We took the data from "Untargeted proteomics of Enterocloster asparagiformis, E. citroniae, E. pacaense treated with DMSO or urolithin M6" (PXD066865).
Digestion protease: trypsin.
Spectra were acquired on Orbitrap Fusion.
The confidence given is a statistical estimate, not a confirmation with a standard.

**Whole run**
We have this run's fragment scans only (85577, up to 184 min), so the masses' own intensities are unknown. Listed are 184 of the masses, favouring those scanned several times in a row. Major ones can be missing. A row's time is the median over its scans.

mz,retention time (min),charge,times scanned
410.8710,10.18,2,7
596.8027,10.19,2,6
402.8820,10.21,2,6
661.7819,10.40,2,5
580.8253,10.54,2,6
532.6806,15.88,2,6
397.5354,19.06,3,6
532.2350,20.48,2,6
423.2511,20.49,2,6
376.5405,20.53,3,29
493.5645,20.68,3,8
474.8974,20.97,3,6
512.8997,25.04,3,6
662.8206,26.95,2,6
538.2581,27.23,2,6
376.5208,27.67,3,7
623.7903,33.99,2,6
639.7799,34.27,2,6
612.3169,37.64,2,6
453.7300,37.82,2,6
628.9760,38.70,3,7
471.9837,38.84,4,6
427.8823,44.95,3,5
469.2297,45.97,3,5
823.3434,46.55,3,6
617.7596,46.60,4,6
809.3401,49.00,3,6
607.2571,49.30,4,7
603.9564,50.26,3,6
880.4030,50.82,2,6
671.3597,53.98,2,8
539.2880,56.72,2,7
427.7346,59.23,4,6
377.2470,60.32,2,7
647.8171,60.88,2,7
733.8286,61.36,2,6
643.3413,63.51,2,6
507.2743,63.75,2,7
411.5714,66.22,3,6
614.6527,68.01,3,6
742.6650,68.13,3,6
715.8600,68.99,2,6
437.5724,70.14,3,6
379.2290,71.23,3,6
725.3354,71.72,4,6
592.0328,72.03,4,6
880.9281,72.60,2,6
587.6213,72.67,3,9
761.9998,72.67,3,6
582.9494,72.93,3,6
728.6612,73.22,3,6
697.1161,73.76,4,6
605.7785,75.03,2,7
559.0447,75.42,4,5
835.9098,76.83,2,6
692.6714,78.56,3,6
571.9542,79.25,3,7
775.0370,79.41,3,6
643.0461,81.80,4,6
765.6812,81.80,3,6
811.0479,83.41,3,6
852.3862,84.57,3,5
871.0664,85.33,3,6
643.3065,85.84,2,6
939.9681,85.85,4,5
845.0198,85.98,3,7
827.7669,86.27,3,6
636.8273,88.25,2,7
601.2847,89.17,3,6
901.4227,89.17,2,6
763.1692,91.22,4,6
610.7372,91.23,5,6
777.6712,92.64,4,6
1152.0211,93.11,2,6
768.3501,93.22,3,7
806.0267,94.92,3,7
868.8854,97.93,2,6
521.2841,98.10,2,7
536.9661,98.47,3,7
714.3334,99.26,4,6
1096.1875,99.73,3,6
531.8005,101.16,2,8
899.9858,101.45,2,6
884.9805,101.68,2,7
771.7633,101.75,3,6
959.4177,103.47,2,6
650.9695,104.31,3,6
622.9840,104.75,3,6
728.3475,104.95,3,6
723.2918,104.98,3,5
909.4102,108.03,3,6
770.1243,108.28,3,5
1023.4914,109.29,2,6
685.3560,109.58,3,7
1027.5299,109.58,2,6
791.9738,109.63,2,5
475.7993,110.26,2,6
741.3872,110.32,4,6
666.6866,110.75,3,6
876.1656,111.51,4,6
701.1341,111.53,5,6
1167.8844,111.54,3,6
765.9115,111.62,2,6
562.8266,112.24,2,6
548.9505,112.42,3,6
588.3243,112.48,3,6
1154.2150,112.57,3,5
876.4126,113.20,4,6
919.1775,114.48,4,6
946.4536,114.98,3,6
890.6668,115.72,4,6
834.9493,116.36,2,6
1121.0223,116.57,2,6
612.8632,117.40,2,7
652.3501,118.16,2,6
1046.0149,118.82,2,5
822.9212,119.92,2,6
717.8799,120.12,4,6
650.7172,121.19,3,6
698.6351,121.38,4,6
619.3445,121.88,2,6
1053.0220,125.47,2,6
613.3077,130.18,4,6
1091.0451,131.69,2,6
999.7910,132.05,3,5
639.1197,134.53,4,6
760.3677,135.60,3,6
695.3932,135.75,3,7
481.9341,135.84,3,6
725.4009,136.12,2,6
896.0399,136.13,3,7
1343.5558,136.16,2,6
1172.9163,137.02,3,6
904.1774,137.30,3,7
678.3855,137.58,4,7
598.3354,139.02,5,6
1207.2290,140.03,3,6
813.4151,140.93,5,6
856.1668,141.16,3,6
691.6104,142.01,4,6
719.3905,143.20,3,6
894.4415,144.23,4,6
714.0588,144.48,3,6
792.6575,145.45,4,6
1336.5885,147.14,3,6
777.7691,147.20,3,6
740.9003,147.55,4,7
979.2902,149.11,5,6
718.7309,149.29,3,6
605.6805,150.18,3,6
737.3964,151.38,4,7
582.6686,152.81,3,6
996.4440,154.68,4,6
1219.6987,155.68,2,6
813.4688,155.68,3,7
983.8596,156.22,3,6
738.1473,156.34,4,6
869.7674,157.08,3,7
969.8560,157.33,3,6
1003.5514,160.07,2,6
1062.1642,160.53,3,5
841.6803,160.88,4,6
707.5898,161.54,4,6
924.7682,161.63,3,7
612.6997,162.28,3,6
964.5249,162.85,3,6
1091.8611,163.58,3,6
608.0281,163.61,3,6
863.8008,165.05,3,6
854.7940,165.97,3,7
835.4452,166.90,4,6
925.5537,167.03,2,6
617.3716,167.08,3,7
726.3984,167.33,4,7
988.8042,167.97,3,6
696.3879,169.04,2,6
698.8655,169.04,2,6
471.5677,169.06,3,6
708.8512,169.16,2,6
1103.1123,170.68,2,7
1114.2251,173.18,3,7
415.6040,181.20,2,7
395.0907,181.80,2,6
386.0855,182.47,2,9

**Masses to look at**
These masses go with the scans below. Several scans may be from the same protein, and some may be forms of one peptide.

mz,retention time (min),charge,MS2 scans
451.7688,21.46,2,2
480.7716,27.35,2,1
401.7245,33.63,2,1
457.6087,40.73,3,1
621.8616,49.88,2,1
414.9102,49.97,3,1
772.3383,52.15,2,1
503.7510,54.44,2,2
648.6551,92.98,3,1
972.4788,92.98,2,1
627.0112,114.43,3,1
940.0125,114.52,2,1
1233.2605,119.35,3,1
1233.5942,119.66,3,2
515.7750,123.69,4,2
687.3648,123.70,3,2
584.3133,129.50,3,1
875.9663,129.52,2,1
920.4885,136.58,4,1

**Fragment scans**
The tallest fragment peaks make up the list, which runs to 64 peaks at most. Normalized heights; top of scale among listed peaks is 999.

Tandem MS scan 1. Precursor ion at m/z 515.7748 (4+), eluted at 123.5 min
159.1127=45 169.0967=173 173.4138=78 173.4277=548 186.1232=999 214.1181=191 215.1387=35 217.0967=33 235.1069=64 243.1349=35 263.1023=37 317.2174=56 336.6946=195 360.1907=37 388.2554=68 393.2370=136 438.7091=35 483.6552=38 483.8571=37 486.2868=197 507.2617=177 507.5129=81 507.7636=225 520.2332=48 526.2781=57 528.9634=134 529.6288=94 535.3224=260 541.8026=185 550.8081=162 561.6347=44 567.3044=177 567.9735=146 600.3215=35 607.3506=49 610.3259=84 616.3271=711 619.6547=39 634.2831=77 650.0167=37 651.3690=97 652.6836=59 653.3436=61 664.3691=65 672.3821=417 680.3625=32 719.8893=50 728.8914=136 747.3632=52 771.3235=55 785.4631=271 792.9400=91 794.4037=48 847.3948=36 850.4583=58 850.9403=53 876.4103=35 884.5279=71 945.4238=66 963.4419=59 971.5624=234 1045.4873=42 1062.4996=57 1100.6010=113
Fragment annotation:
- 186.12: a_2
- 616.33: y_16+++
- 672.38: y_6
- 785.46: y_7
- 535.32: y_5
- 971.56: y_9
- 486.29: y_9++
- 336.69: y_6++
- 214.12: b_2
- 541.80: y_10-H2O++
- 567.30: y_15+++
- 550.81: y_10++
- 728.89: y_13++
- 393.24: y_7++
- 528.96: y_14+++
- 1100.60: y_10
- 792.94: y_14++
- 884.53: y_8
- 388.26: y_4
- 664.37: y_12++
- 235.11: int. FD-CO
- 850.46: y_15++
- 317.22: y_3
- 719.89: y_13-H2O++
- 607.35: y_11++
- 159.11: y_3++
- 263.10: int. FD
- 847.39: b_7
- 215.14: int. IE-CO
- 243.13: int. IE
Rank 1: NVFDKENIESVIHFAGLK
Reliability: confident
Source protein: a variant or close relative of UDP-glucose 4-epimerase (galE, A0ABV1DDZ0, Enterocloster hominis)

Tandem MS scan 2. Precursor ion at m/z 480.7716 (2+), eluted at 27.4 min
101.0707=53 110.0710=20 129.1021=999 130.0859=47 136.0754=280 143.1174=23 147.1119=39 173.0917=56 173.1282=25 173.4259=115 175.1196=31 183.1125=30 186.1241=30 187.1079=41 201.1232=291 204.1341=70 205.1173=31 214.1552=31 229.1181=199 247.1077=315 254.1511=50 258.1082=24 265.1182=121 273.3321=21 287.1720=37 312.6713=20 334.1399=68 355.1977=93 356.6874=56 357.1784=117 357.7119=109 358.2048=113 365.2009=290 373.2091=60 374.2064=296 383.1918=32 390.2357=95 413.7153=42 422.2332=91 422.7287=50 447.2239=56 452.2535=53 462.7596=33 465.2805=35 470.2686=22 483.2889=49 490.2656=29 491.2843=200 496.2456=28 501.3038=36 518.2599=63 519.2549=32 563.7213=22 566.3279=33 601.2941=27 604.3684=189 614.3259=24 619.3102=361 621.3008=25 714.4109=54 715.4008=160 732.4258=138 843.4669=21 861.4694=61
Fragment annotation:
- 129.10: y_1-H2O
- 201.12: a_2
- 491.28: y_4
- 229.12: b_2
- 604.37: y_5
- 715.40: y_6-NH3
- 732.43: y_6
- 357.18: b_3
- 358.20: y_6-NH3++
- 357.71: y_6-H2O++
- 390.24: y_3
- 422.23: y_7-H2O++
- 861.47: y_7
- 373.21: y_3-NH3
- 714.41: y_6-H2O
- 452.25: b_4-H2O
- 101.07: immonium Q
- 422.73: y_7-NH3++
- 130.09: y_1-NH3
- 147.11: y_1
- 843.47: y_7-H2O
Rank 1: VEQITGK(+58.01)K
Reliability: likely
Source protein: UDP-glucose 4-epimerase (galE, A0ABV1DDZ0, Enterocloster hominis), if the peptide is right

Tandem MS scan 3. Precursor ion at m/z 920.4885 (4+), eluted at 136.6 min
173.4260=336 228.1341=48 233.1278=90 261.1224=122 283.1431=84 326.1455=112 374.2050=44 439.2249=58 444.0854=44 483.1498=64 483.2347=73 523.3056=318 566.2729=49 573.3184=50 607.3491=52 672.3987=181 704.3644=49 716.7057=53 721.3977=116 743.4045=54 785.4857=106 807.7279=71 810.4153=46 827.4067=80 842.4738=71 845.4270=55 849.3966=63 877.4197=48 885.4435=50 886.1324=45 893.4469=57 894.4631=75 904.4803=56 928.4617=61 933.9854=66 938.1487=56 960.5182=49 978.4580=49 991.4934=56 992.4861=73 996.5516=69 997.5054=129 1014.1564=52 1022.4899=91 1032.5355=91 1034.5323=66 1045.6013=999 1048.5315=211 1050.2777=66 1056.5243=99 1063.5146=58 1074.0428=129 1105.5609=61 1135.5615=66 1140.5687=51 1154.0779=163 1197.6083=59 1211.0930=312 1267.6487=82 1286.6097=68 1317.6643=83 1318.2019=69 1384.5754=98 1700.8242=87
Fragment annotation:
- 1045.60: y_10
- 523.31: y_10++
- 1211.09: b_23++
- 1048.53: b_20++
- 672.40: y_7
- 1154.08: b_22++
- 261.12: int. PY
- 326.15: int. PNN
- 785.49: y_8
- 233.13: int. PY-CO
- 1700.82: b_16
- 283.14: a_2
- 1267.65: b_24++
- 807.73: b_23+++
- 1286.61: b_12
- 845.43: b_24+++
- 228.13: int. NL
- 374.21: int. PYI
Rank 1: YFNPIGAHESGLIGEDPKGIPNNLVPYIAQVAVGK at M+1
Reliability: probable
Source protein: UDP-glucose 4-epimerase (galE, A0ABV1DDZ0, Enterocloster hominis)

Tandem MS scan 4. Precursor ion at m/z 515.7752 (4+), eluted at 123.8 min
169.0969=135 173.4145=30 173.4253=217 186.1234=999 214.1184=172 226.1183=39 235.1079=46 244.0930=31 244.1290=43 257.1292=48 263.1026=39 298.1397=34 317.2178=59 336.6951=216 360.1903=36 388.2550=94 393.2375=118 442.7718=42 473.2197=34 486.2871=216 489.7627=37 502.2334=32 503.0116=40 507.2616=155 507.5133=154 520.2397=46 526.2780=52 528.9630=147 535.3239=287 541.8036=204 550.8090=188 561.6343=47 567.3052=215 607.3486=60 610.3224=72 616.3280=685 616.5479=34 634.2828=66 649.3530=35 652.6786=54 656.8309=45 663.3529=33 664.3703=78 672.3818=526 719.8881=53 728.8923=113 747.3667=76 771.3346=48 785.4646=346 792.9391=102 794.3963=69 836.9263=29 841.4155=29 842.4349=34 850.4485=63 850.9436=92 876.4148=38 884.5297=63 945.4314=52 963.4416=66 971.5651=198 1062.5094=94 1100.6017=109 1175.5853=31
Same precursor as scan 1 and at about the same time. Recurring here: that scan's y_11++, y_12++, y_13++, y_14++, y_14+++, y_15++, y_15+++ and y_16+++.
Fragment annotation:
- 186.12: a_2
- 616.33: y_16+++
- 672.38: y_6
- 785.46: y_7
- 535.32: y_5
- 486.29: y_9++
- 336.70: y_6++
- 567.31: y_15+++
- 541.80: y_10-H2O++
- 971.57: y_9
- 550.81: y_10++
- 214.12: b_2
- 528.96: y_14+++
- 393.24: y_7++
- 728.89: y_13++
- 1100.60: y_10
- 792.94: y_14++
- 388.26: y_4
- 850.94: y_15++ iso1
- 664.37: y_12++
- 850.45: y_15++
- 884.53: y_8
- 607.35: y_11++
- 317.22: y_3
- 719.89: y_13-H2O++
- 235.11: int. FD-CO
- 520.24: int. FDKE
- 244.13: int. DK
- 442.77: y_8++
- 263.10: int. FD
- 649.35: y_17+++
- 244.09: int. EN
- 836.93: b_14++
Rank 1: NVFDKENIESVIHFAGLK
Reliability: confident
Source protein: a variant or close relative of UDP-glucose 4-epimerase (galE, A0ABV1DDZ0, Enterocloster hominis)

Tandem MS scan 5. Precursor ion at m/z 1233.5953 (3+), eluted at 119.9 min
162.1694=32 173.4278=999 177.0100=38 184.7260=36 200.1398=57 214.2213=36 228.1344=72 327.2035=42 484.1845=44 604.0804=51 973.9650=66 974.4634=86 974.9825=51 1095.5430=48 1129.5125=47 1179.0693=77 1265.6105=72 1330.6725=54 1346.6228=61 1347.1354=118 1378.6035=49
Fragment annotation:
- 1347.14: b_25++ iso1
- 974.46: y_17++ iso1
- 1179.07: y_21++
- 228.13: b_2
- 973.97: y_17++
- 1346.62: b_25++
- 200.14: a_2
- 327.20: b_3
Rank 1: NIVFSSSATVYGDPAEIPITENC[+58.0055]PKGEITNPYGR at M+1
Reliability: possible
Source protein: a variant or close relative of UDP-glucose 4-epimerase (galE, A0ABV1DDZ0, Enterocloster hominis), if the peptide is right

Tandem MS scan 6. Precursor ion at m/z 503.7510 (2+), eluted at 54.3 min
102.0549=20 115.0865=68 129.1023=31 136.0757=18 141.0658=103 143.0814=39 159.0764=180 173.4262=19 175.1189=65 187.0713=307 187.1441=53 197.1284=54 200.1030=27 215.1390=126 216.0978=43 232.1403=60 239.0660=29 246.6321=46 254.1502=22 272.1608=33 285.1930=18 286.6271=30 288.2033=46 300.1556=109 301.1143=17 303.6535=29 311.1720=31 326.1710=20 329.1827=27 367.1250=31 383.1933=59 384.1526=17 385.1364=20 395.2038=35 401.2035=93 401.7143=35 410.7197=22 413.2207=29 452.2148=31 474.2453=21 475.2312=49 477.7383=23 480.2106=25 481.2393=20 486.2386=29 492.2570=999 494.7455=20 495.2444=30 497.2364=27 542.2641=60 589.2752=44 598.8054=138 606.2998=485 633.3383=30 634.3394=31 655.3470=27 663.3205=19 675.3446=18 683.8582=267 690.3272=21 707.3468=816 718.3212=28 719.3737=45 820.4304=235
Fragment annotation:
- 492.26: y_4
- 707.35: y_6
- 606.30: y_5
- 187.07: b_2
- 820.43: y_7
- 159.08: a_2
- 215.14: int. IT
- 300.16: b_3
- 401.20: b_4
- 175.12: y_1
- 232.14: y_2
- 383.19: b_4-H2O
- 197.13: int. IT-H2O
- 187.14: int. IT-CO
- 246.63: y_4++
- 589.28: y_5-NH3
- 216.10: int. TN
- 395.20: y_3
- 401.71: y_7-H2O++
- 272.16: a_3
- 311.17: int. ITN-H2O
- 303.65: y_5++
- 329.18: int. ITN
- 497.24: b_5-H2O
- 410.72: y_7++
- 690.33: y_6-NH3
- 474.25: y_4-H2O
- 102.05: immonium E
- 494.75: prec-H2O++
- 136.08: immonium Y
Rank 1: GEITNPYGR
Reliability: confident
Source protein: UDP-glucose 4-epimerase (galE, A0ABV1DDZ0, Enterocloster hominis)

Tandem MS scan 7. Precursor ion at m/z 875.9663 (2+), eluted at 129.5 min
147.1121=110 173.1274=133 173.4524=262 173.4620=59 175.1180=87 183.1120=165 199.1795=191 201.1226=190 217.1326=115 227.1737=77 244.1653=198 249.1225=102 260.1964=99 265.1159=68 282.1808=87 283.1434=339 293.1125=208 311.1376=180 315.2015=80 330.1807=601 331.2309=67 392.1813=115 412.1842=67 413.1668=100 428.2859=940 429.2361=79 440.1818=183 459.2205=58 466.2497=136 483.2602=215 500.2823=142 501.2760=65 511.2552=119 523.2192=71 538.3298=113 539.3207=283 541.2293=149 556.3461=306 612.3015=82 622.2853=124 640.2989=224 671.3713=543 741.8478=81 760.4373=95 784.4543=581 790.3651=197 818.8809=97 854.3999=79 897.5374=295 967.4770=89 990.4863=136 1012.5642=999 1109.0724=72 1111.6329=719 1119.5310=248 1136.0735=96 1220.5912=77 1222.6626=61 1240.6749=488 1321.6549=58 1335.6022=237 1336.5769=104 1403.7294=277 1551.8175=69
Fragment annotation:
- 1012.56: y_9
- 428.29: y_4
- 1111.63: y_10
- 330.18: b_3-H2O
- 784.45: y_7
- 671.37: y_6
- 1240.67: y_11
- 283.14: int. FY-CO
- 556.35: y_5
- 897.54: y_8
- 539.32: y_5-NH3
- 1403.73: y_12
- 640.30: b_5
- 483.26: a_4
- 293.11: int. YE
- 199.18: int. LL-CO
- 201.12: b_2
- 440.18: int. FYE
- 311.14: int. FY
- 183.11: b_2-H2O
- 541.23: int. TFYE
- 173.13: a_2
- 622.29: b_5-H2O
- 511.26: b_4
- 392.18: int. YEV
- 147.11: y_1
- 249.12: int. TF
- 260.20: y_2
- 967.48: b_8
- 282.18: int. PAL
- 612.30: a_5
- 227.17: int. LL
- 265.12: int. YE-CO
- 412.18: int. TFY
- 331.23: y_3
- 1222.66: y_11-H2O
Rank 1: VTFYEVDLLDQPALK
Reliability: confident
Source protein: a variant or close relative of UDP-glucose 4-epimerase (galE, A0ABV1DDZ0, Enterocloster hominis)
Likely interfering peptide: ADDNDEANFGPFDTEDDFLANAPK/3 at m/z 876.71, with y_2 244.17, y_3 315.20, y_5 500.28, y_7 760.44, y_9 990.49, y_10 1119.53, y_12 1335.60

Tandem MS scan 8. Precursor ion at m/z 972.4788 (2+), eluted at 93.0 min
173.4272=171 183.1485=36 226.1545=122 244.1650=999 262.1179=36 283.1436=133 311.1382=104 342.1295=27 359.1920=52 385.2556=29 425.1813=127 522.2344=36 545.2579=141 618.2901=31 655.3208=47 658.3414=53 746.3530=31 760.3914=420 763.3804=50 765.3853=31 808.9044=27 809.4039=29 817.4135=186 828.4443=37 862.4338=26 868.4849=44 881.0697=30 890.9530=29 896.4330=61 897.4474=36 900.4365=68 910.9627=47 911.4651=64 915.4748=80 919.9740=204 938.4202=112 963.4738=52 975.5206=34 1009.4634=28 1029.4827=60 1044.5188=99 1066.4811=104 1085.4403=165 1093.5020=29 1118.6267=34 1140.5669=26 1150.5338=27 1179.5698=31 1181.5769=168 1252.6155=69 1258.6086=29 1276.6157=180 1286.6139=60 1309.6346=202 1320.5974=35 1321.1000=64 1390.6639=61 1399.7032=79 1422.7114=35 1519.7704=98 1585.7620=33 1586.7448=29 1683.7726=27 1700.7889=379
Fragment annotation:
- 244.17: y_2
- 760.39: y_15++
- 1700.79: b_16
- 1309.63: y_13
- 817.41: y_16++
- 1181.58: y_11
- 545.26: y_5
- 283.14: a_2
- 425.18: b_3
- 226.15: y_2-H2O
- 311.14: b_2
- 1044.52: y_10
- 1519.77: y_15
- 915.47: y_9
- 1399.70: b_13
- 1252.62: y_12
- 900.44: b_8
- 1286.61: b_12
- 1029.48: b_9
- 658.34: y_6
- 963.47: prec-H2O++
- 359.19: y_3
- 763.38: b_7
- 655.32: y_13++
- 828.44: y_8
- 522.23: b_4
- 262.12: int. FN
- 1422.71: y_14
- 1585.76: b_15
- 746.35: b_7-NH3
- 618.29: b_5-NH3
- 809.40: y_16-NH3++ iso1
- 890.95: y_17++
- 1683.77: b_16-NH3
- 342.13: int. EDP
- 808.90: y_16-NH3++
Rank 1: YFNPIGAHESGLIGEDPK
Reliability: confident
Source protein: UDP-glucose 4-epimerase (galE, A0ABV1DDZ0, Enterocloster hominis)

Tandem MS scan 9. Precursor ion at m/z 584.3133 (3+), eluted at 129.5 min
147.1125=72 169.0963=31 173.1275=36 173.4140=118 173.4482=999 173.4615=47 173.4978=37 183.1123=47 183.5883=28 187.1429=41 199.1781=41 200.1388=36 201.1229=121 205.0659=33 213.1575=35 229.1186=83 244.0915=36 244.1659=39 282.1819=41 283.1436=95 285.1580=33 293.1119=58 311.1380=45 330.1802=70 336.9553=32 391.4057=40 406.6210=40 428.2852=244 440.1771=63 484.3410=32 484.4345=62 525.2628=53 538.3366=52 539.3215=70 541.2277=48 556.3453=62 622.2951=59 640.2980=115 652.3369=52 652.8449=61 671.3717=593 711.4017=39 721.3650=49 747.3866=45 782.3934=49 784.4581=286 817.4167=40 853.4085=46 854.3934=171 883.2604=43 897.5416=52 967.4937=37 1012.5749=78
Same neutral mass as scan 7, at another charge and at about the same time. Shared peaks include scan 7's b_5, y_1, y_4, y_5, y_6, y_7, y_8 and y_9.
Fragment annotation:
- 671.37: y_6
- 784.46: y_7
- 428.29: y_4
- 854.39: b_7
- 201.12: b_2
- 640.30: b_5
- 283.14: int. FY-CO
- 229.12: int. EV
- 1012.57: y_9
- 147.11: y_1
- 330.18: b_3-H2O
- 539.32: y_5-NH3
- 556.35: y_5
- 622.30: b_5-H2O
- 293.11: int. YE
- 897.54: y_8
- 721.37: b_6-H2O
- 541.23: int. TFYE
- 183.11: b_2-H2O
- 311.14: int. FY
- 282.18: int. PAL
- 173.13: a_2
- 244.09: int. DQ
- 169.10: int. PA
Rank 1: VTFYEVDLLDQPALK
Reliability: confident
Source protein: a variant or close relative of UDP-glucose 4-epimerase (galE, A0ABV1DDZ0, Enterocloster hominis)

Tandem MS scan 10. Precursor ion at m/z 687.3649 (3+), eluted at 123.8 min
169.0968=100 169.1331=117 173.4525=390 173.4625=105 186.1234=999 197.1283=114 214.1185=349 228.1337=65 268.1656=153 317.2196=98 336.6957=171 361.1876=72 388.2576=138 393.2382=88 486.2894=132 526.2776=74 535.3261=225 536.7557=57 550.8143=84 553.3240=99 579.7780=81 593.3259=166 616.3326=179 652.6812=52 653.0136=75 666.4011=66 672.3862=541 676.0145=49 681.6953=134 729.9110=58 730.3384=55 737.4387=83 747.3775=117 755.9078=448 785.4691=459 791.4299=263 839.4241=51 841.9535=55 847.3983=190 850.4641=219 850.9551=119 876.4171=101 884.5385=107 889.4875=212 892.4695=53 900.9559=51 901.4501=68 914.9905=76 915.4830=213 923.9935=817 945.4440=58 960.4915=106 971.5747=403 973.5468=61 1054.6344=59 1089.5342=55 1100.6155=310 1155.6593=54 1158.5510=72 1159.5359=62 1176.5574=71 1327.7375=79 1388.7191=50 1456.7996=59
The same neutral mass as scan 4, at another charge and at about the same time. Recurring here: that scan's y_7++, y_8, y_9, y_9++, y_10, y_10++, y_15++ and y_16+++.
Fragment annotation:
- 186.12: a_2
- 923.99: y_16++
- 672.39: y_6
- 785.47: y_7
- 971.57: y_9
- 214.12: b_2
- 1100.62: y_10
- 535.33: y_5
- 850.46: y_15++
- 915.48: y_16-NH3++
- 847.40: b_7
- 616.33: y_16+++
- 336.70: y_6++
- 268.17: y_5++
- 388.26: y_4
- 681.70: prec-NH3+++
- 486.29: y_9++
- 884.54: y_8
- 960.49: b_8
- 317.22: y_3
- 393.24: y_7++
- 550.81: y_10++
- 579.78: b_10-H2O++
- 1327.74: y_12
- 914.99: y_16-H2O++
- 361.19: b_3
- 1158.55: b_10-H2O
- 1176.56: b_10
- 901.45: b_16++ iso1
- 228.13: int. NI
- 1159.54: b_10-NH3
- 1456.80: y_13
- 536.76: b_9-NH3++
- 841.95: y_15-NH3++
- 1089.53: b_9
- 900.96: b_16++
- 1388.72: b_12
Rank 1: NVFDKENIESVIHFAGLK
Reliability: confident
Source protein: a variant or close relative of UDP-glucose 4-epimerase (galE, A0ABV1DDZ0, Enterocloster hominis)

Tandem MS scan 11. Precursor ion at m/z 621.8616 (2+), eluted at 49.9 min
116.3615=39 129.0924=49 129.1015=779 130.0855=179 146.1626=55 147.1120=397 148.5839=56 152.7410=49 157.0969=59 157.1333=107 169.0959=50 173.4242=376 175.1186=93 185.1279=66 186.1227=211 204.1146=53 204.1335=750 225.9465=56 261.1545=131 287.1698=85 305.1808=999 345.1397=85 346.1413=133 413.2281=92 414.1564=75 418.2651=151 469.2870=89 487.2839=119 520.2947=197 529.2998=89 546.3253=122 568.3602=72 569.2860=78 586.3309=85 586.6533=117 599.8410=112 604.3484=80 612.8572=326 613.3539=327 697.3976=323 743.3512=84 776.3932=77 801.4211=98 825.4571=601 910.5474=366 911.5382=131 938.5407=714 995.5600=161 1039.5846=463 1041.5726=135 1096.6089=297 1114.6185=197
Fragment annotation:
- 305.18: y_3
- 129.10: y_1-H2O
- 204.13: y_2
- 938.54: b_8
- 825.46: b_7
- 1039.58: b_9
- 147.11: y_1
- 910.55: a_8
- 613.35: prec-H2O++ iso1
- 612.86: prec-H2O++
- 697.40: b_6
- 1096.61: b_10
- 186.12: y_2-H2O
- 520.29: b_9++
- 130.09: y_1-NH3
- 418.27: y_4
- 1041.57: y_9-NH3
- 546.33: y_5
- 157.13: a_2
- 413.23: b_7++
- 469.29: b_4
- 529.30: y_5-NH3
- 287.17: y_3-H2O
- 568.36: b_5
- 185.13: b_2
Rank 1: ALQRVEQITGK
Reliability: confident
Source protein: UDP-glucose 4-epimerase (galE, A0ABV1DDZ0, Enterocloster hominis)

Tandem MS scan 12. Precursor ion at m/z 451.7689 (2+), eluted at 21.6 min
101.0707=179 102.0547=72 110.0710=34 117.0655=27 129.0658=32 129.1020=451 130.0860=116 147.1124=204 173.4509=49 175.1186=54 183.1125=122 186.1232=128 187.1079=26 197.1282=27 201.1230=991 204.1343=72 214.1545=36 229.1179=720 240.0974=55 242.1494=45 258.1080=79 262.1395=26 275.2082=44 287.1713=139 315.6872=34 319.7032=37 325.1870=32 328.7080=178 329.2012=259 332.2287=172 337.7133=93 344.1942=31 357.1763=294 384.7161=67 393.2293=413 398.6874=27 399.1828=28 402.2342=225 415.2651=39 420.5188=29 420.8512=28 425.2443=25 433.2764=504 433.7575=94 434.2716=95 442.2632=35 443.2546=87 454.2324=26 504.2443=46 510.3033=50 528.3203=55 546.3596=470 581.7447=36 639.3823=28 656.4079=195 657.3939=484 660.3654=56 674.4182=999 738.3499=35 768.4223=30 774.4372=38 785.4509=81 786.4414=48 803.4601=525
Fragment annotation:
- 674.42: y_6
- 201.12: a_2
- 229.12: b_2
- 803.46: y_7
- 433.28: y_4
- 657.39: y_6-NH3
- 546.36: y_5
- 129.10: y_1-H2O
- 393.23: y_7-H2O++
- 357.18: b_3
- 329.20: y_6-NH3++
- 402.23: y_7++
- 147.11: y_1
- 656.41: y_6-H2O
- 101.07: immonium Q
- 328.71: y_6-H2O++
- 332.23: y_3
- 287.17: int. TGK
- 186.12: int. GK
- 130.09: y_1-NH3
- 337.71: y_6++
- 443.25: prec-NH3++
- 785.45: y_7-H2O
- 258.11: int. EQ
- 102.05: immonium E
- 240.10: int. EQ-H2O
- 786.44: y_7-NH3
- 242.15: int. QI
- 275.21: y_2
- 415.27: y_4-H2O
- 214.15: int. QI-CO
Rank 1: VEQITGKK
Reliability: confident
Source protein: UDP-glucose 4-epimerase (galE, A0ABV1DDZ0, Enterocloster hominis)

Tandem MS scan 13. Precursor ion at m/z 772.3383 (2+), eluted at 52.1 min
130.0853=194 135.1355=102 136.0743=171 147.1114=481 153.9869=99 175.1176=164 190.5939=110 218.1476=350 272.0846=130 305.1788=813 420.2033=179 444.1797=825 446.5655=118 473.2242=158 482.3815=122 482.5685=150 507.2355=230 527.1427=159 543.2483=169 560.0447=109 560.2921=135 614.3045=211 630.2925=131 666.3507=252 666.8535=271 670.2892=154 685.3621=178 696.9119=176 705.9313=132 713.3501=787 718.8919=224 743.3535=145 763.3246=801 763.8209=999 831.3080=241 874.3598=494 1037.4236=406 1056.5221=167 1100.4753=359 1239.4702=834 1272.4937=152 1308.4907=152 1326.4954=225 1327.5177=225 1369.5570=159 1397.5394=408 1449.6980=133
Fragment annotation:
- 763.82: prec-NH3++
- 1239.47: b_11
- 444.18: b_4
- 305.18: y_3
- 763.32: prec-H2O++
- 713.35: b_7
- 874.36: b_8
- 147.11: y_1
- 1397.54: b_13
- 1037.42: b_9
- 1100.48: y_10
- 218.15: y_2
- 831.31: y_7
- 507.24: y_5
- 1326.50: b_12
- 130.09: y_1-NH3
- 420.20: y_4
- 136.07: immonium Y
- 543.25: b_5
- 1369.56: y_13-H2O
- 670.29: y_6
- 1308.49: b_12-H2O
Rank 1: RDGDVAVC[+58.0055]YSDSAK
Reliability: probable
Source protein: a variant or close relative of UDP-glucose 4-epimerase (galE, A0ABV1DDZ0, Enterocloster hominis)

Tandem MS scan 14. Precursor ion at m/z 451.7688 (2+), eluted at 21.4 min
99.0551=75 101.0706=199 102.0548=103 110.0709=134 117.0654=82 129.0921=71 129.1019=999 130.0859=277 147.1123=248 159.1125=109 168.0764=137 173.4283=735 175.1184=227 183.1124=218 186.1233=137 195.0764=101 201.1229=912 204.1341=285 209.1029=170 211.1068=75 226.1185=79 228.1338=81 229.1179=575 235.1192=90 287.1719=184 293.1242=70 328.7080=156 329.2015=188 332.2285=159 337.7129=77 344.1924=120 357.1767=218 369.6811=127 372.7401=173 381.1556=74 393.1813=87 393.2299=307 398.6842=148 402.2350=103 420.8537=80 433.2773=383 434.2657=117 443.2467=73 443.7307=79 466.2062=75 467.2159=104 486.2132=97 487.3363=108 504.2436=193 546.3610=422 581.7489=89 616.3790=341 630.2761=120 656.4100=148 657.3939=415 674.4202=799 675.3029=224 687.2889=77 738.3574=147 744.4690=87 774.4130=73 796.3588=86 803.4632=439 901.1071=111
The same precursor as scan 12 and at about the same time. The peaks in common include that scan's y_1, y_3, y_4, y_5, y_6, y_6++, y_7 and y_7++.
Fragment annotation:
- 129.10: y_1-H2O
- 201.12: a_2
- 674.42: y_6
- 229.12: b_2
- 803.46: y_7
- 546.36: y_5
- 657.39: y_6-NH3
- 433.28: y_4
- 393.23: y_7-H2O++
- 130.09: y_1-NH3
- 147.11: y_1
- 357.18: b_3
- 101.07: immonium Q
- 329.20: y_6-NH3++
- 287.17: int. TGK
- 332.23: y_3
- 328.71: y_6-H2O++
- 656.41: y_6-H2O
- 186.12: int. GK
- 102.05: immonium E
- 402.24: y_7++
- 337.71: y_6++
- 211.11: b_2-H2O
Rank 1: VEQITGKK
Reliability: confident
Source protein: UDP-glucose 4-epimerase (galE, A0ABV1DDZ0, Enterocloster hominis)

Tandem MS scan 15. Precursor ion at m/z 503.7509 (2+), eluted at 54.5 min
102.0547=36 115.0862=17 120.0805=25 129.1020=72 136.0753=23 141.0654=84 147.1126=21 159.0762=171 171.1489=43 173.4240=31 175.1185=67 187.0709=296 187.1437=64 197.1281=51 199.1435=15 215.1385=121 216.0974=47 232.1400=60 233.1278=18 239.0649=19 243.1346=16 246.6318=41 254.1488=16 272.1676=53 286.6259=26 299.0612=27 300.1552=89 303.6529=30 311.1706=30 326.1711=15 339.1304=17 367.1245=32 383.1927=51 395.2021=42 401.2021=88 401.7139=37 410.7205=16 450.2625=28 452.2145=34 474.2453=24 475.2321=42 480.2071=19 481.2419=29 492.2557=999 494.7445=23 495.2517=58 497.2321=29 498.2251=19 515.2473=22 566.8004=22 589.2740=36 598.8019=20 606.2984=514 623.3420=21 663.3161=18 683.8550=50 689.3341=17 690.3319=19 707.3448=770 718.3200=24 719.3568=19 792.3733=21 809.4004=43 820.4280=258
Same precursor as scan 6 and at about the same time. Shared peaks include scan 6's y_3, y_4, y_4++, y_5, y_5++, y_6, y_7 and y_7++.
Fragment annotation:
- 492.26: y_4
- 707.34: y_6
- 606.30: y_5
- 187.07: b_2
- 820.43: y_7
- 159.08: a_2
- 215.14: int. IT
- 300.16: b_3
- 401.20: b_4
- 175.12: y_1
- 187.14: int. IT-CO
- 232.14: y_2
- 197.13: int. IT-H2O
- 383.19: b_4-H2O
- 216.10: int. TN
- 395.20: y_3
- 246.63: y_4++
- 401.71: y_7-H2O++
- 102.05: immonium E
- 589.27: y_5-NH3
- 303.65: y_5++
- 497.23: b_5-H2O
- 474.25: y_4-H2O
- 494.74: prec-H2O++
- 136.08: immonium Y
- 515.25: b_5
- 689.33: y_6-H2O
- 410.72: y_7++
- 243.13: int. EI
Rank 1: GEITNPYGR
Reliability: confident
Source protein: UDP-glucose 4-epimerase (galE, A0ABV1DDZ0, Enterocloster hominis)

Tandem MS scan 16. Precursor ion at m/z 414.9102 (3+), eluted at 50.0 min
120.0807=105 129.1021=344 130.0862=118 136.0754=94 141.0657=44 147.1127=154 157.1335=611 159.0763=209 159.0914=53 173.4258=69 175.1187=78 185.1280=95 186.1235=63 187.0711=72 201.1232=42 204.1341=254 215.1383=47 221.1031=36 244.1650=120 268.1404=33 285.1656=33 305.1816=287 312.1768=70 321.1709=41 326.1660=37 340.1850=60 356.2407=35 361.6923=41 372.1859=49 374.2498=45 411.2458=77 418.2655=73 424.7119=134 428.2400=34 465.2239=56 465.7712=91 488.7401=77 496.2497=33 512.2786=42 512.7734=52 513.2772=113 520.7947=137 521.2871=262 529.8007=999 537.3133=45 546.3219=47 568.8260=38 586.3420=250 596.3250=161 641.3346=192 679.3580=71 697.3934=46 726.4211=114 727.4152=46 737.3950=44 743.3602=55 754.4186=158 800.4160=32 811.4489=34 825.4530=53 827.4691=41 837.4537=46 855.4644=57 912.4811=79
Same neutral mass as scan 11, in a different charge state and at about the same time. Recurring here: that scan's b_2, b_6, b_7, y_1, y_2, y_3, y_4 and y_5.
Fragment annotation:
- 529.80: y_9++
- 157.13: a_2
- 129.10: y_1-H2O
- 305.18: y_3
- 521.29: y_9-NH3++
- 204.13: y_2
- 586.34: y_10++
- 159.08: int. TG
- 147.11: y_1
- 520.79: y_9-H2O++
- 130.09: y_1-NH3
- 513.28: int. QRVE
- 185.13: b_2
- 465.77: y_8++
- 418.27: y_4
- 186.12: y_2-H2O
- 825.45: b_7
- 215.14: int. IT
- 546.32: y_5
- 697.39: b_6
- 141.07: int. TG-H2O
- 201.12: y_4-NH3++
- 285.17: int. QR
Rank 1: ALQRVEQITGK
Reliability: confident
Source protein: UDP-glucose 4-epimerase (galE, A0ABV1DDZ0, Enterocloster hominis)

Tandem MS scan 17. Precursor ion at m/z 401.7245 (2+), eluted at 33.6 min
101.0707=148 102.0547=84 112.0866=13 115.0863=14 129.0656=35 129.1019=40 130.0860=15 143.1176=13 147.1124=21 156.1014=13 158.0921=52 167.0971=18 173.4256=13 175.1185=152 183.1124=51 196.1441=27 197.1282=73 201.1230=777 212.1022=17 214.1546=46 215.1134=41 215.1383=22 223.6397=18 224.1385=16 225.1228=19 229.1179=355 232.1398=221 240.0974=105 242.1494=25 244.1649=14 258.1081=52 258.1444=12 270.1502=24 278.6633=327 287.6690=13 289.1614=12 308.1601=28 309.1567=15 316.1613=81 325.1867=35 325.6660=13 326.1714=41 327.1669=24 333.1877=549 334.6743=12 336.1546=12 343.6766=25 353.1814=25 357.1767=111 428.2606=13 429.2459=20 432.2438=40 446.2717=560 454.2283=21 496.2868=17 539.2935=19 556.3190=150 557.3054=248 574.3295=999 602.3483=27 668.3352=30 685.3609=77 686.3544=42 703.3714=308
Fragment annotation:
- 574.33: y_5
- 201.12: a_2
- 446.27: y_4
- 333.19: y_3
- 229.12: b_2
- 278.66: y_5-H2O++
- 703.37: y_6
- 557.31: y_5-NH3
- 232.14: y_2
- 175.12: y_1
- 556.32: y_5-H2O
- 101.07: immonium Q
- 357.18: b_3
- 240.10: int. EQ-H2O
- 102.05: immonium E
- 316.16: y_3-NH3
- 685.36: y_6-H2O
- 197.13: int. IT-H2O
- 158.09: y_1-NH3
- 258.11: int. EQ
- 214.15: int. QI-CO
- 215.11: y_2-NH3
- 343.68: y_6-NH3++
- 242.15: int. QI
- 215.14: int. IT
- 429.25: y_4-NH3
- 223.64: y_4++
- 428.26: y_4-H2O
- 112.09: immonium R-NH3
- 287.67: y_5++
Rank 1: VEQITGR
Reliability: confident
Source protein: a variant or close relative of UDP-glucose 4-epimerase (galE, A0ABV1DDZ0, Enterocloster hominis)

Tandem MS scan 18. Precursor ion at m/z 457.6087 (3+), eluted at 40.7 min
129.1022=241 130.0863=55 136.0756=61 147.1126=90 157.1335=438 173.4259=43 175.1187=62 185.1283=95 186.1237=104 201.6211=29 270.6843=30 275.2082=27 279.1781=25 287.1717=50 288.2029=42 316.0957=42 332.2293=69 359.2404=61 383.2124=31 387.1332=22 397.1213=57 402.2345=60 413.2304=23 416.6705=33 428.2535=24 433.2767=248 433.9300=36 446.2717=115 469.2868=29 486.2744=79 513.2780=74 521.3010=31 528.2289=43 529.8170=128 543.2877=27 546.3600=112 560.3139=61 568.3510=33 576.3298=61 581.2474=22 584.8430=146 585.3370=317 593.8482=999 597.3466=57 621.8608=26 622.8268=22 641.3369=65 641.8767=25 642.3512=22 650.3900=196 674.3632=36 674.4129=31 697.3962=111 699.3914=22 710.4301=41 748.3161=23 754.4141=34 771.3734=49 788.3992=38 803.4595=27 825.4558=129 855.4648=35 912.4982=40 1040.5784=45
Relative to scan 16, this peptide measures about 128.10 Da heavier. Shared peaks include scan 16's b_2, b_6, b_7 and y_1. Moved by the same mass, divided by the ion's charge: scan 16's y_2 to 332.23 (y_3 here), y_3 to 433.28 (y_4 here), y_4 to 546.36 (y_5 here), y_5 to 674.41 (y_6 here), y_8++ to 529.82 (y_9++ here).
Fragment annotation:
- 593.85: y_10++
- 157.13: a_2
- 585.34: y_10-NH3++
- 433.28: y_4
- 129.10: y_1-H2O
- 650.39: y_11++
- 584.84: y_10-H2O++
- 825.46: b_7
- 529.82: y_9++
- 546.36: y_5
- 697.40: b_6
- 186.12: int. GK
- 185.13: b_2
- 147.11: y_1
- 513.28: int. QRVE
- 332.23: y_3
- 402.23: y_7++
- 130.09: y_1-NH3
- 287.17: int. TGK
- 433.93: y_11+++
- 568.35: b_5
- 521.30: y_9-NH3++
- 674.41: y_6
- 469.29: b_4
- 275.21: y_2
- 803.46: y_7
- 641.88: y_11-NH3++
- 413.23: b_7++
Rank 1: ALQRVEQITGKK
Reliability: confident
Source protein: UDP-glucose 4-epimerase (galE, A0ABV1DDZ0, Enterocloster hominis)

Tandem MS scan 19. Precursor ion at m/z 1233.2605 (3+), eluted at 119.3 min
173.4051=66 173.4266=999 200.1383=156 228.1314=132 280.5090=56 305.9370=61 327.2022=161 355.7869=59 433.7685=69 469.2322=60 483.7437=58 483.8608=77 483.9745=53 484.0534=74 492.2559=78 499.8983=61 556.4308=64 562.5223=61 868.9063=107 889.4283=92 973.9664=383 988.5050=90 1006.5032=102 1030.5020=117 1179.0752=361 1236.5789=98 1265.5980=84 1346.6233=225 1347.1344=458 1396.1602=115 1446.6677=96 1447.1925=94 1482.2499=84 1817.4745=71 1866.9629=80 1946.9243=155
Fragment annotation:
- 1347.13: b_25++ iso1
- 973.97: y_17++
- 1179.08: y_21++
- 1346.62: b_25++
- 327.20: b_3
- 200.14: a_2
- 1946.92: y_17
- 228.13: b_2
- 1030.50: y_18++
- 1396.16: y_25++
- 868.91: y_15++
- 1006.50: b_10
- 1236.58: y_22++
- 1446.67: y_26++
- 889.43: b_9-H2O
- 988.51: b_10-H2O
- 492.26: y_4
Rank 1: NIVFSSSATVYGDPAEIPITENC[+58.0055]PKGEITNPYGR
Reliability: probable
Source protein: a variant or close relative of UDP-glucose 4-epimerase (galE, A0ABV1DDZ0, Enterocloster hominis)

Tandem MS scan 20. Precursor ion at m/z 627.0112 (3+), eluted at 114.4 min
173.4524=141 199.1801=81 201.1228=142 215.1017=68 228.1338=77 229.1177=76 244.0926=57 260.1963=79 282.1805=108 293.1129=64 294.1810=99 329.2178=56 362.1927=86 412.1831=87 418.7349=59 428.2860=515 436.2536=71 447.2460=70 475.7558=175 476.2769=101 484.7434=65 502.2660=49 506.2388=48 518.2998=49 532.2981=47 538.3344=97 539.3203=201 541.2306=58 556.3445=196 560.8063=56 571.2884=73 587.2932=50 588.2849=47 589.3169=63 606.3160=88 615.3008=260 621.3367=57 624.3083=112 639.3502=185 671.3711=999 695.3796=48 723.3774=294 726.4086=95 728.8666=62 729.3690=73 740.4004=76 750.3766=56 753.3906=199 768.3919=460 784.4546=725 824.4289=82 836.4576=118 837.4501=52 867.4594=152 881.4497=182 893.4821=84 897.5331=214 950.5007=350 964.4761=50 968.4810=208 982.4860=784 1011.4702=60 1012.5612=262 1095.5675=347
Compared with scan 9, this peptide measures about 128.09 Da heavier. Recurring here: that scan's y_4, y_5, y_6, y_7, y_8 and y_9. Shifted by that mass: scan 9's b_2 to 329.22 (b_3 here), b_5 to 768.39 (b_6 here), b_7 to 982.49 (b_8 here).
Fragment annotation:
- 671.37: y_6
- 982.49: b_8
- 784.45: y_7
- 428.29: y_4
- 768.39: b_6
- 1095.57: b_9
- 1012.56: y_9
- 897.53: y_8
- 539.32: y_5-NH3
- 556.34: y_5
- 639.35: b_5
- 867.46: b_7
- 201.12: int. VT
- 282.18: int. PAL
- 412.18: int. TFY
- 260.20: y_2
- 740.40: a_6
- 229.12: int. EV
- 215.10: int. VD
- 293.11: int. YE
- 541.23: int. TFYE
- 621.34: prec-NH3+++
- 244.09: int. DQ
- 329.22: b_3
- 750.38: b_6-H2O
- 964.48: b_8-H2O
Rank 1: KVTFYEVDLLDQPALK
Reliability: confident
Source protein: a variant or close relative of UDP-glucose 4-epimerase (galE, A0ABV1DDZ0, Enterocloster hominis)

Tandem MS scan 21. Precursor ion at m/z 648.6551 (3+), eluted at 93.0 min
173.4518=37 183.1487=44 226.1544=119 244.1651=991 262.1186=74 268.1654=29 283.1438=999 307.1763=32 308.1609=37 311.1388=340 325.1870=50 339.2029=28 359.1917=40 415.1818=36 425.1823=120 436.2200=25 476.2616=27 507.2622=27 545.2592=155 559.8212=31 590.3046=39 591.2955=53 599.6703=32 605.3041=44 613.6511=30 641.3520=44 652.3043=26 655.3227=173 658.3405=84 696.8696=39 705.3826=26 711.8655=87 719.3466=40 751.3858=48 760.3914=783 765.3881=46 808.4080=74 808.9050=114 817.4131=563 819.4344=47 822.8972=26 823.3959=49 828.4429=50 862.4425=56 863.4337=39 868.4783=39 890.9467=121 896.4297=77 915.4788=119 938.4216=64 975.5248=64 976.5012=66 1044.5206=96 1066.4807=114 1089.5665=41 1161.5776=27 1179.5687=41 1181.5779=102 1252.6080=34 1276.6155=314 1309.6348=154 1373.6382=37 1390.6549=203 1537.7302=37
Same neutral mass as scan 8, at another charge and at about the same time. The peaks in common include that scan's y_10, y_11, y_12, y_13, y_13++, y_15++, y_16++ and y_17++.
Fragment annotation:
- 283.14: a_2
- 244.17: y_2
- 760.39: y_15++
- 817.41: y_16++
- 311.14: b_2
- 655.32: y_13++
- 545.26: y_5
- 1309.63: y_13
- 890.95: y_17++
- 425.18: b_3
- 226.15: y_2-H2O
- 915.48: y_9
- 808.91: y_16-NH3++
- 1181.58: y_11
- 1044.52: y_10
- 711.87: y_14++
- 658.34: y_6
- 262.12: int. FN
- 808.41: y_16-H2O++
- 591.30: y_11++
- 828.44: y_8
- 325.19: int. NPI
- 751.39: y_15-H2O++
- 605.30: int. PIGAHE
- 359.19: y_3
- 415.18: int. IGED
- 1252.61: y_12
- 268.17: int. PIG
- 339.20: int. PIGA
- 476.26: int. PIGAH
- 507.26: y_15+++
Rank 1: YFNPIGAHESGLIGEDPK
Reliability: confident
Source protein: UDP-glucose 4-epimerase (galE, A0ABV1DDZ0, Enterocloster hominis)

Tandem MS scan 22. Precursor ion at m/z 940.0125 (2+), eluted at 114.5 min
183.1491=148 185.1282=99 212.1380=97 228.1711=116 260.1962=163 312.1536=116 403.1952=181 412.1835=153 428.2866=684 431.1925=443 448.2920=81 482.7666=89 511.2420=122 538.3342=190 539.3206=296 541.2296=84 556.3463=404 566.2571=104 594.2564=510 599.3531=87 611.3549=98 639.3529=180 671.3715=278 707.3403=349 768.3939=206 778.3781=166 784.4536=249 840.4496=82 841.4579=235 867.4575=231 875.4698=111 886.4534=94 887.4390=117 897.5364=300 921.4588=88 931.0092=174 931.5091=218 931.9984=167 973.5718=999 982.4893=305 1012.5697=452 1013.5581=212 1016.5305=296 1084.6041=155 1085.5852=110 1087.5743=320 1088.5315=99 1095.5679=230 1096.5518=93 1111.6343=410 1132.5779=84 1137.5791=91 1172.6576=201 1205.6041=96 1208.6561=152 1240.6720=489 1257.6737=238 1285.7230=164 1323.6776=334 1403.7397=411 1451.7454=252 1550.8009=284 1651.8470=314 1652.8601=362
Same neutral mass as scan 20, in a different charge state and at about the same time. Recurring here: scan 20's b_9, y_2, y_4, y_5, y_6, y_7, y_8 and y_9.
Fragment annotation:
- 428.29: y_4
- 1240.67: y_11
- 1012.57: y_9
- 1403.74: y_12
- 1111.63: y_10
- 556.35: y_5
- 1652.86: y_14 iso1
- 1323.68: b_11
- 1651.85: y_14
- 982.49: b_8
- 897.54: y_8
- 539.32: y_5-NH3
- 1550.80: y_13
- 671.37: y_6
- 1451.75: b_12
- 784.45: y_7
- 867.46: b_7
- 1095.57: b_9
- 931.51: prec-NH3++
- 768.39: b_6
- 639.35: b_5
- 931.01: prec-H2O++
- 260.20: y_2
- 412.18: int. TFY
- 1208.66: b_10
- 228.17: b_2
- 185.13: int. AL
- 611.35: a_5
- 541.23: int. TFYE
Rank 1: KVTFYEVDLLDQPALK
Reliability: confident
Source protein: a variant or close relative of UDP-glucose 4-epimerase (galE, A0ABV1DDZ0, Enterocloster hominis)

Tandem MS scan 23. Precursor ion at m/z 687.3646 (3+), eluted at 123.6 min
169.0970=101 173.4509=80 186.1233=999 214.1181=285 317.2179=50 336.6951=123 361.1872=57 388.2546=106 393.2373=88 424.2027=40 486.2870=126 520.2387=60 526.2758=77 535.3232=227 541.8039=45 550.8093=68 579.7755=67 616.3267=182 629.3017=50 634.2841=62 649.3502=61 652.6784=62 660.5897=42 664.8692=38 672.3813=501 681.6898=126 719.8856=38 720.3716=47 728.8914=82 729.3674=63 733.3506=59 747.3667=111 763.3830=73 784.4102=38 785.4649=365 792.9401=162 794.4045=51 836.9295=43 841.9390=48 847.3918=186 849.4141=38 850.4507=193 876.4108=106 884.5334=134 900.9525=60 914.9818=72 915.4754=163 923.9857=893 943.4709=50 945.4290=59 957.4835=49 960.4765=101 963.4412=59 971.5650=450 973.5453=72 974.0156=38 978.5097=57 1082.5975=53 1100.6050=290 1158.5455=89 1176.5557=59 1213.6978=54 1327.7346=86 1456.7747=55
Same neutral mass as scan 4, in a different charge state and at about the same time. The peaks in common include scan 4's y_9++, y_10, y_10++, y_13++, y_14++, y_15++, y_16+++ and y_17+++.
Fragment annotation:
- 186.12: a_2
- 923.99: y_16++
- 672.38: y_6
- 971.57: y_9
- 785.46: y_7
- 1100.61: y_10
- 214.12: b_2
- 535.32: y_5
- 850.45: y_15++
- 847.39: b_7
- 616.33: y_16+++
- 915.48: y_16-NH3++
- 792.94: y_14++
- 884.53: y_8
- 681.69: prec-NH3+++
- 486.29: y_9++
- 336.70: y_6++
- 388.25: y_4
- 960.48: b_8
- 1158.55: b_10-H2O
- 393.24: y_7++
- 1327.73: y_12
- 728.89: y_13++
- 763.38: b_13++
- 914.98: y_16-H2O++
- 550.81: y_10++
- 579.78: b_10-H2O++
- 649.35: y_17+++
- 900.95: b_16++
- 520.24: int. FDKE
- 1176.56: b_10
- 733.35: b_6
- 361.19: b_3
- 1456.77: y_13
- 1213.70: y_11
- 1082.60: y_10-H2O
- 629.30: b_11-H2O++
- 317.22: y_3
- 957.48: b_17++
- 841.94: y_15-NH3++
- 720.37: y_13-NH3++
- 541.80: y_10-H2O++
- 424.20: b_7++
- 719.89: y_13-H2O++
Rank 1: NVFDKENIESVIHFAGLK
Reliability: confident
Source protein: a variant or close relative of UDP-glucose 4-epimerase (galE, A0ABV1DDZ0, Enterocloster hominis)

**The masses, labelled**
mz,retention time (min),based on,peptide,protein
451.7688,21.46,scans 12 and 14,VEQITGKK,galE
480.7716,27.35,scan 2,VEQITGK(+58.01)K (uncertain),"galE, if the peptide is right"
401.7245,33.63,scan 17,VEQITGR,a variant or close relative of galE
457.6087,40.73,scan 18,ALQRVEQITGKK,galE
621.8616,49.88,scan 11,ALQRVEQITGK,galE
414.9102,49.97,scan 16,ALQRVEQITGK,galE
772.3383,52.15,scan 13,RDGDVAVC[+58.0055]YSDSAK,a variant or close relative of galE
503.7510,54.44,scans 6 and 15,GEITNPYGR,galE
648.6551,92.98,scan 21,YFNPIGAHESGLIGEDPK,galE
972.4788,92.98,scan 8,YFNPIGAHESGLIGEDPK,galE
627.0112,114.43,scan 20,KVTFYEVDLLDQPALK,a variant or close relative of galE
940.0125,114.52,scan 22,KVTFYEVDLLDQPALK,a variant or close relative of galE
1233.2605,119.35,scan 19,NIVFSSSATVYGDPAEIPITENC[+58.0055]PKGEITNPYGR,a variant or close relative of galE
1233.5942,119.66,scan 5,NIVFSSSATVYGDPAEIPITENC[+58.0055]PKGEITNPYGR at M+1 (uncertain),"a variant or close relative of galE, if the peptide is right"
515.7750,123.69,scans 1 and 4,NVFDKENIESVIHFAGLK,a variant or close relative of galE
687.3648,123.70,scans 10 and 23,NVFDKENIESVIHFAGLK,a variant or close relative of galE
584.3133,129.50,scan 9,VTFYEVDLLDQPALK,a variant or close relative of galE
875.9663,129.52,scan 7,VTFYEVDLLDQPALK,a variant or close relative of galE
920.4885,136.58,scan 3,YFNPIGAHESGLIGEDPKGIPNNLVPYIAQVAVGK at M+1,galE

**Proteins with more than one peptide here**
- Scans 1, 3, 4, 6, 7, 8, 9, 10, 11, 12, 13, 14, 15, 16, 17, 18, 19, 20, 21, 22 and 23: 12 peptides of UDP-glucose 4-epimerase (galE, A0ABV1DDZ0, Enterocloster hominis) or of its close relatives. Scans 2 and 5 may belong here too.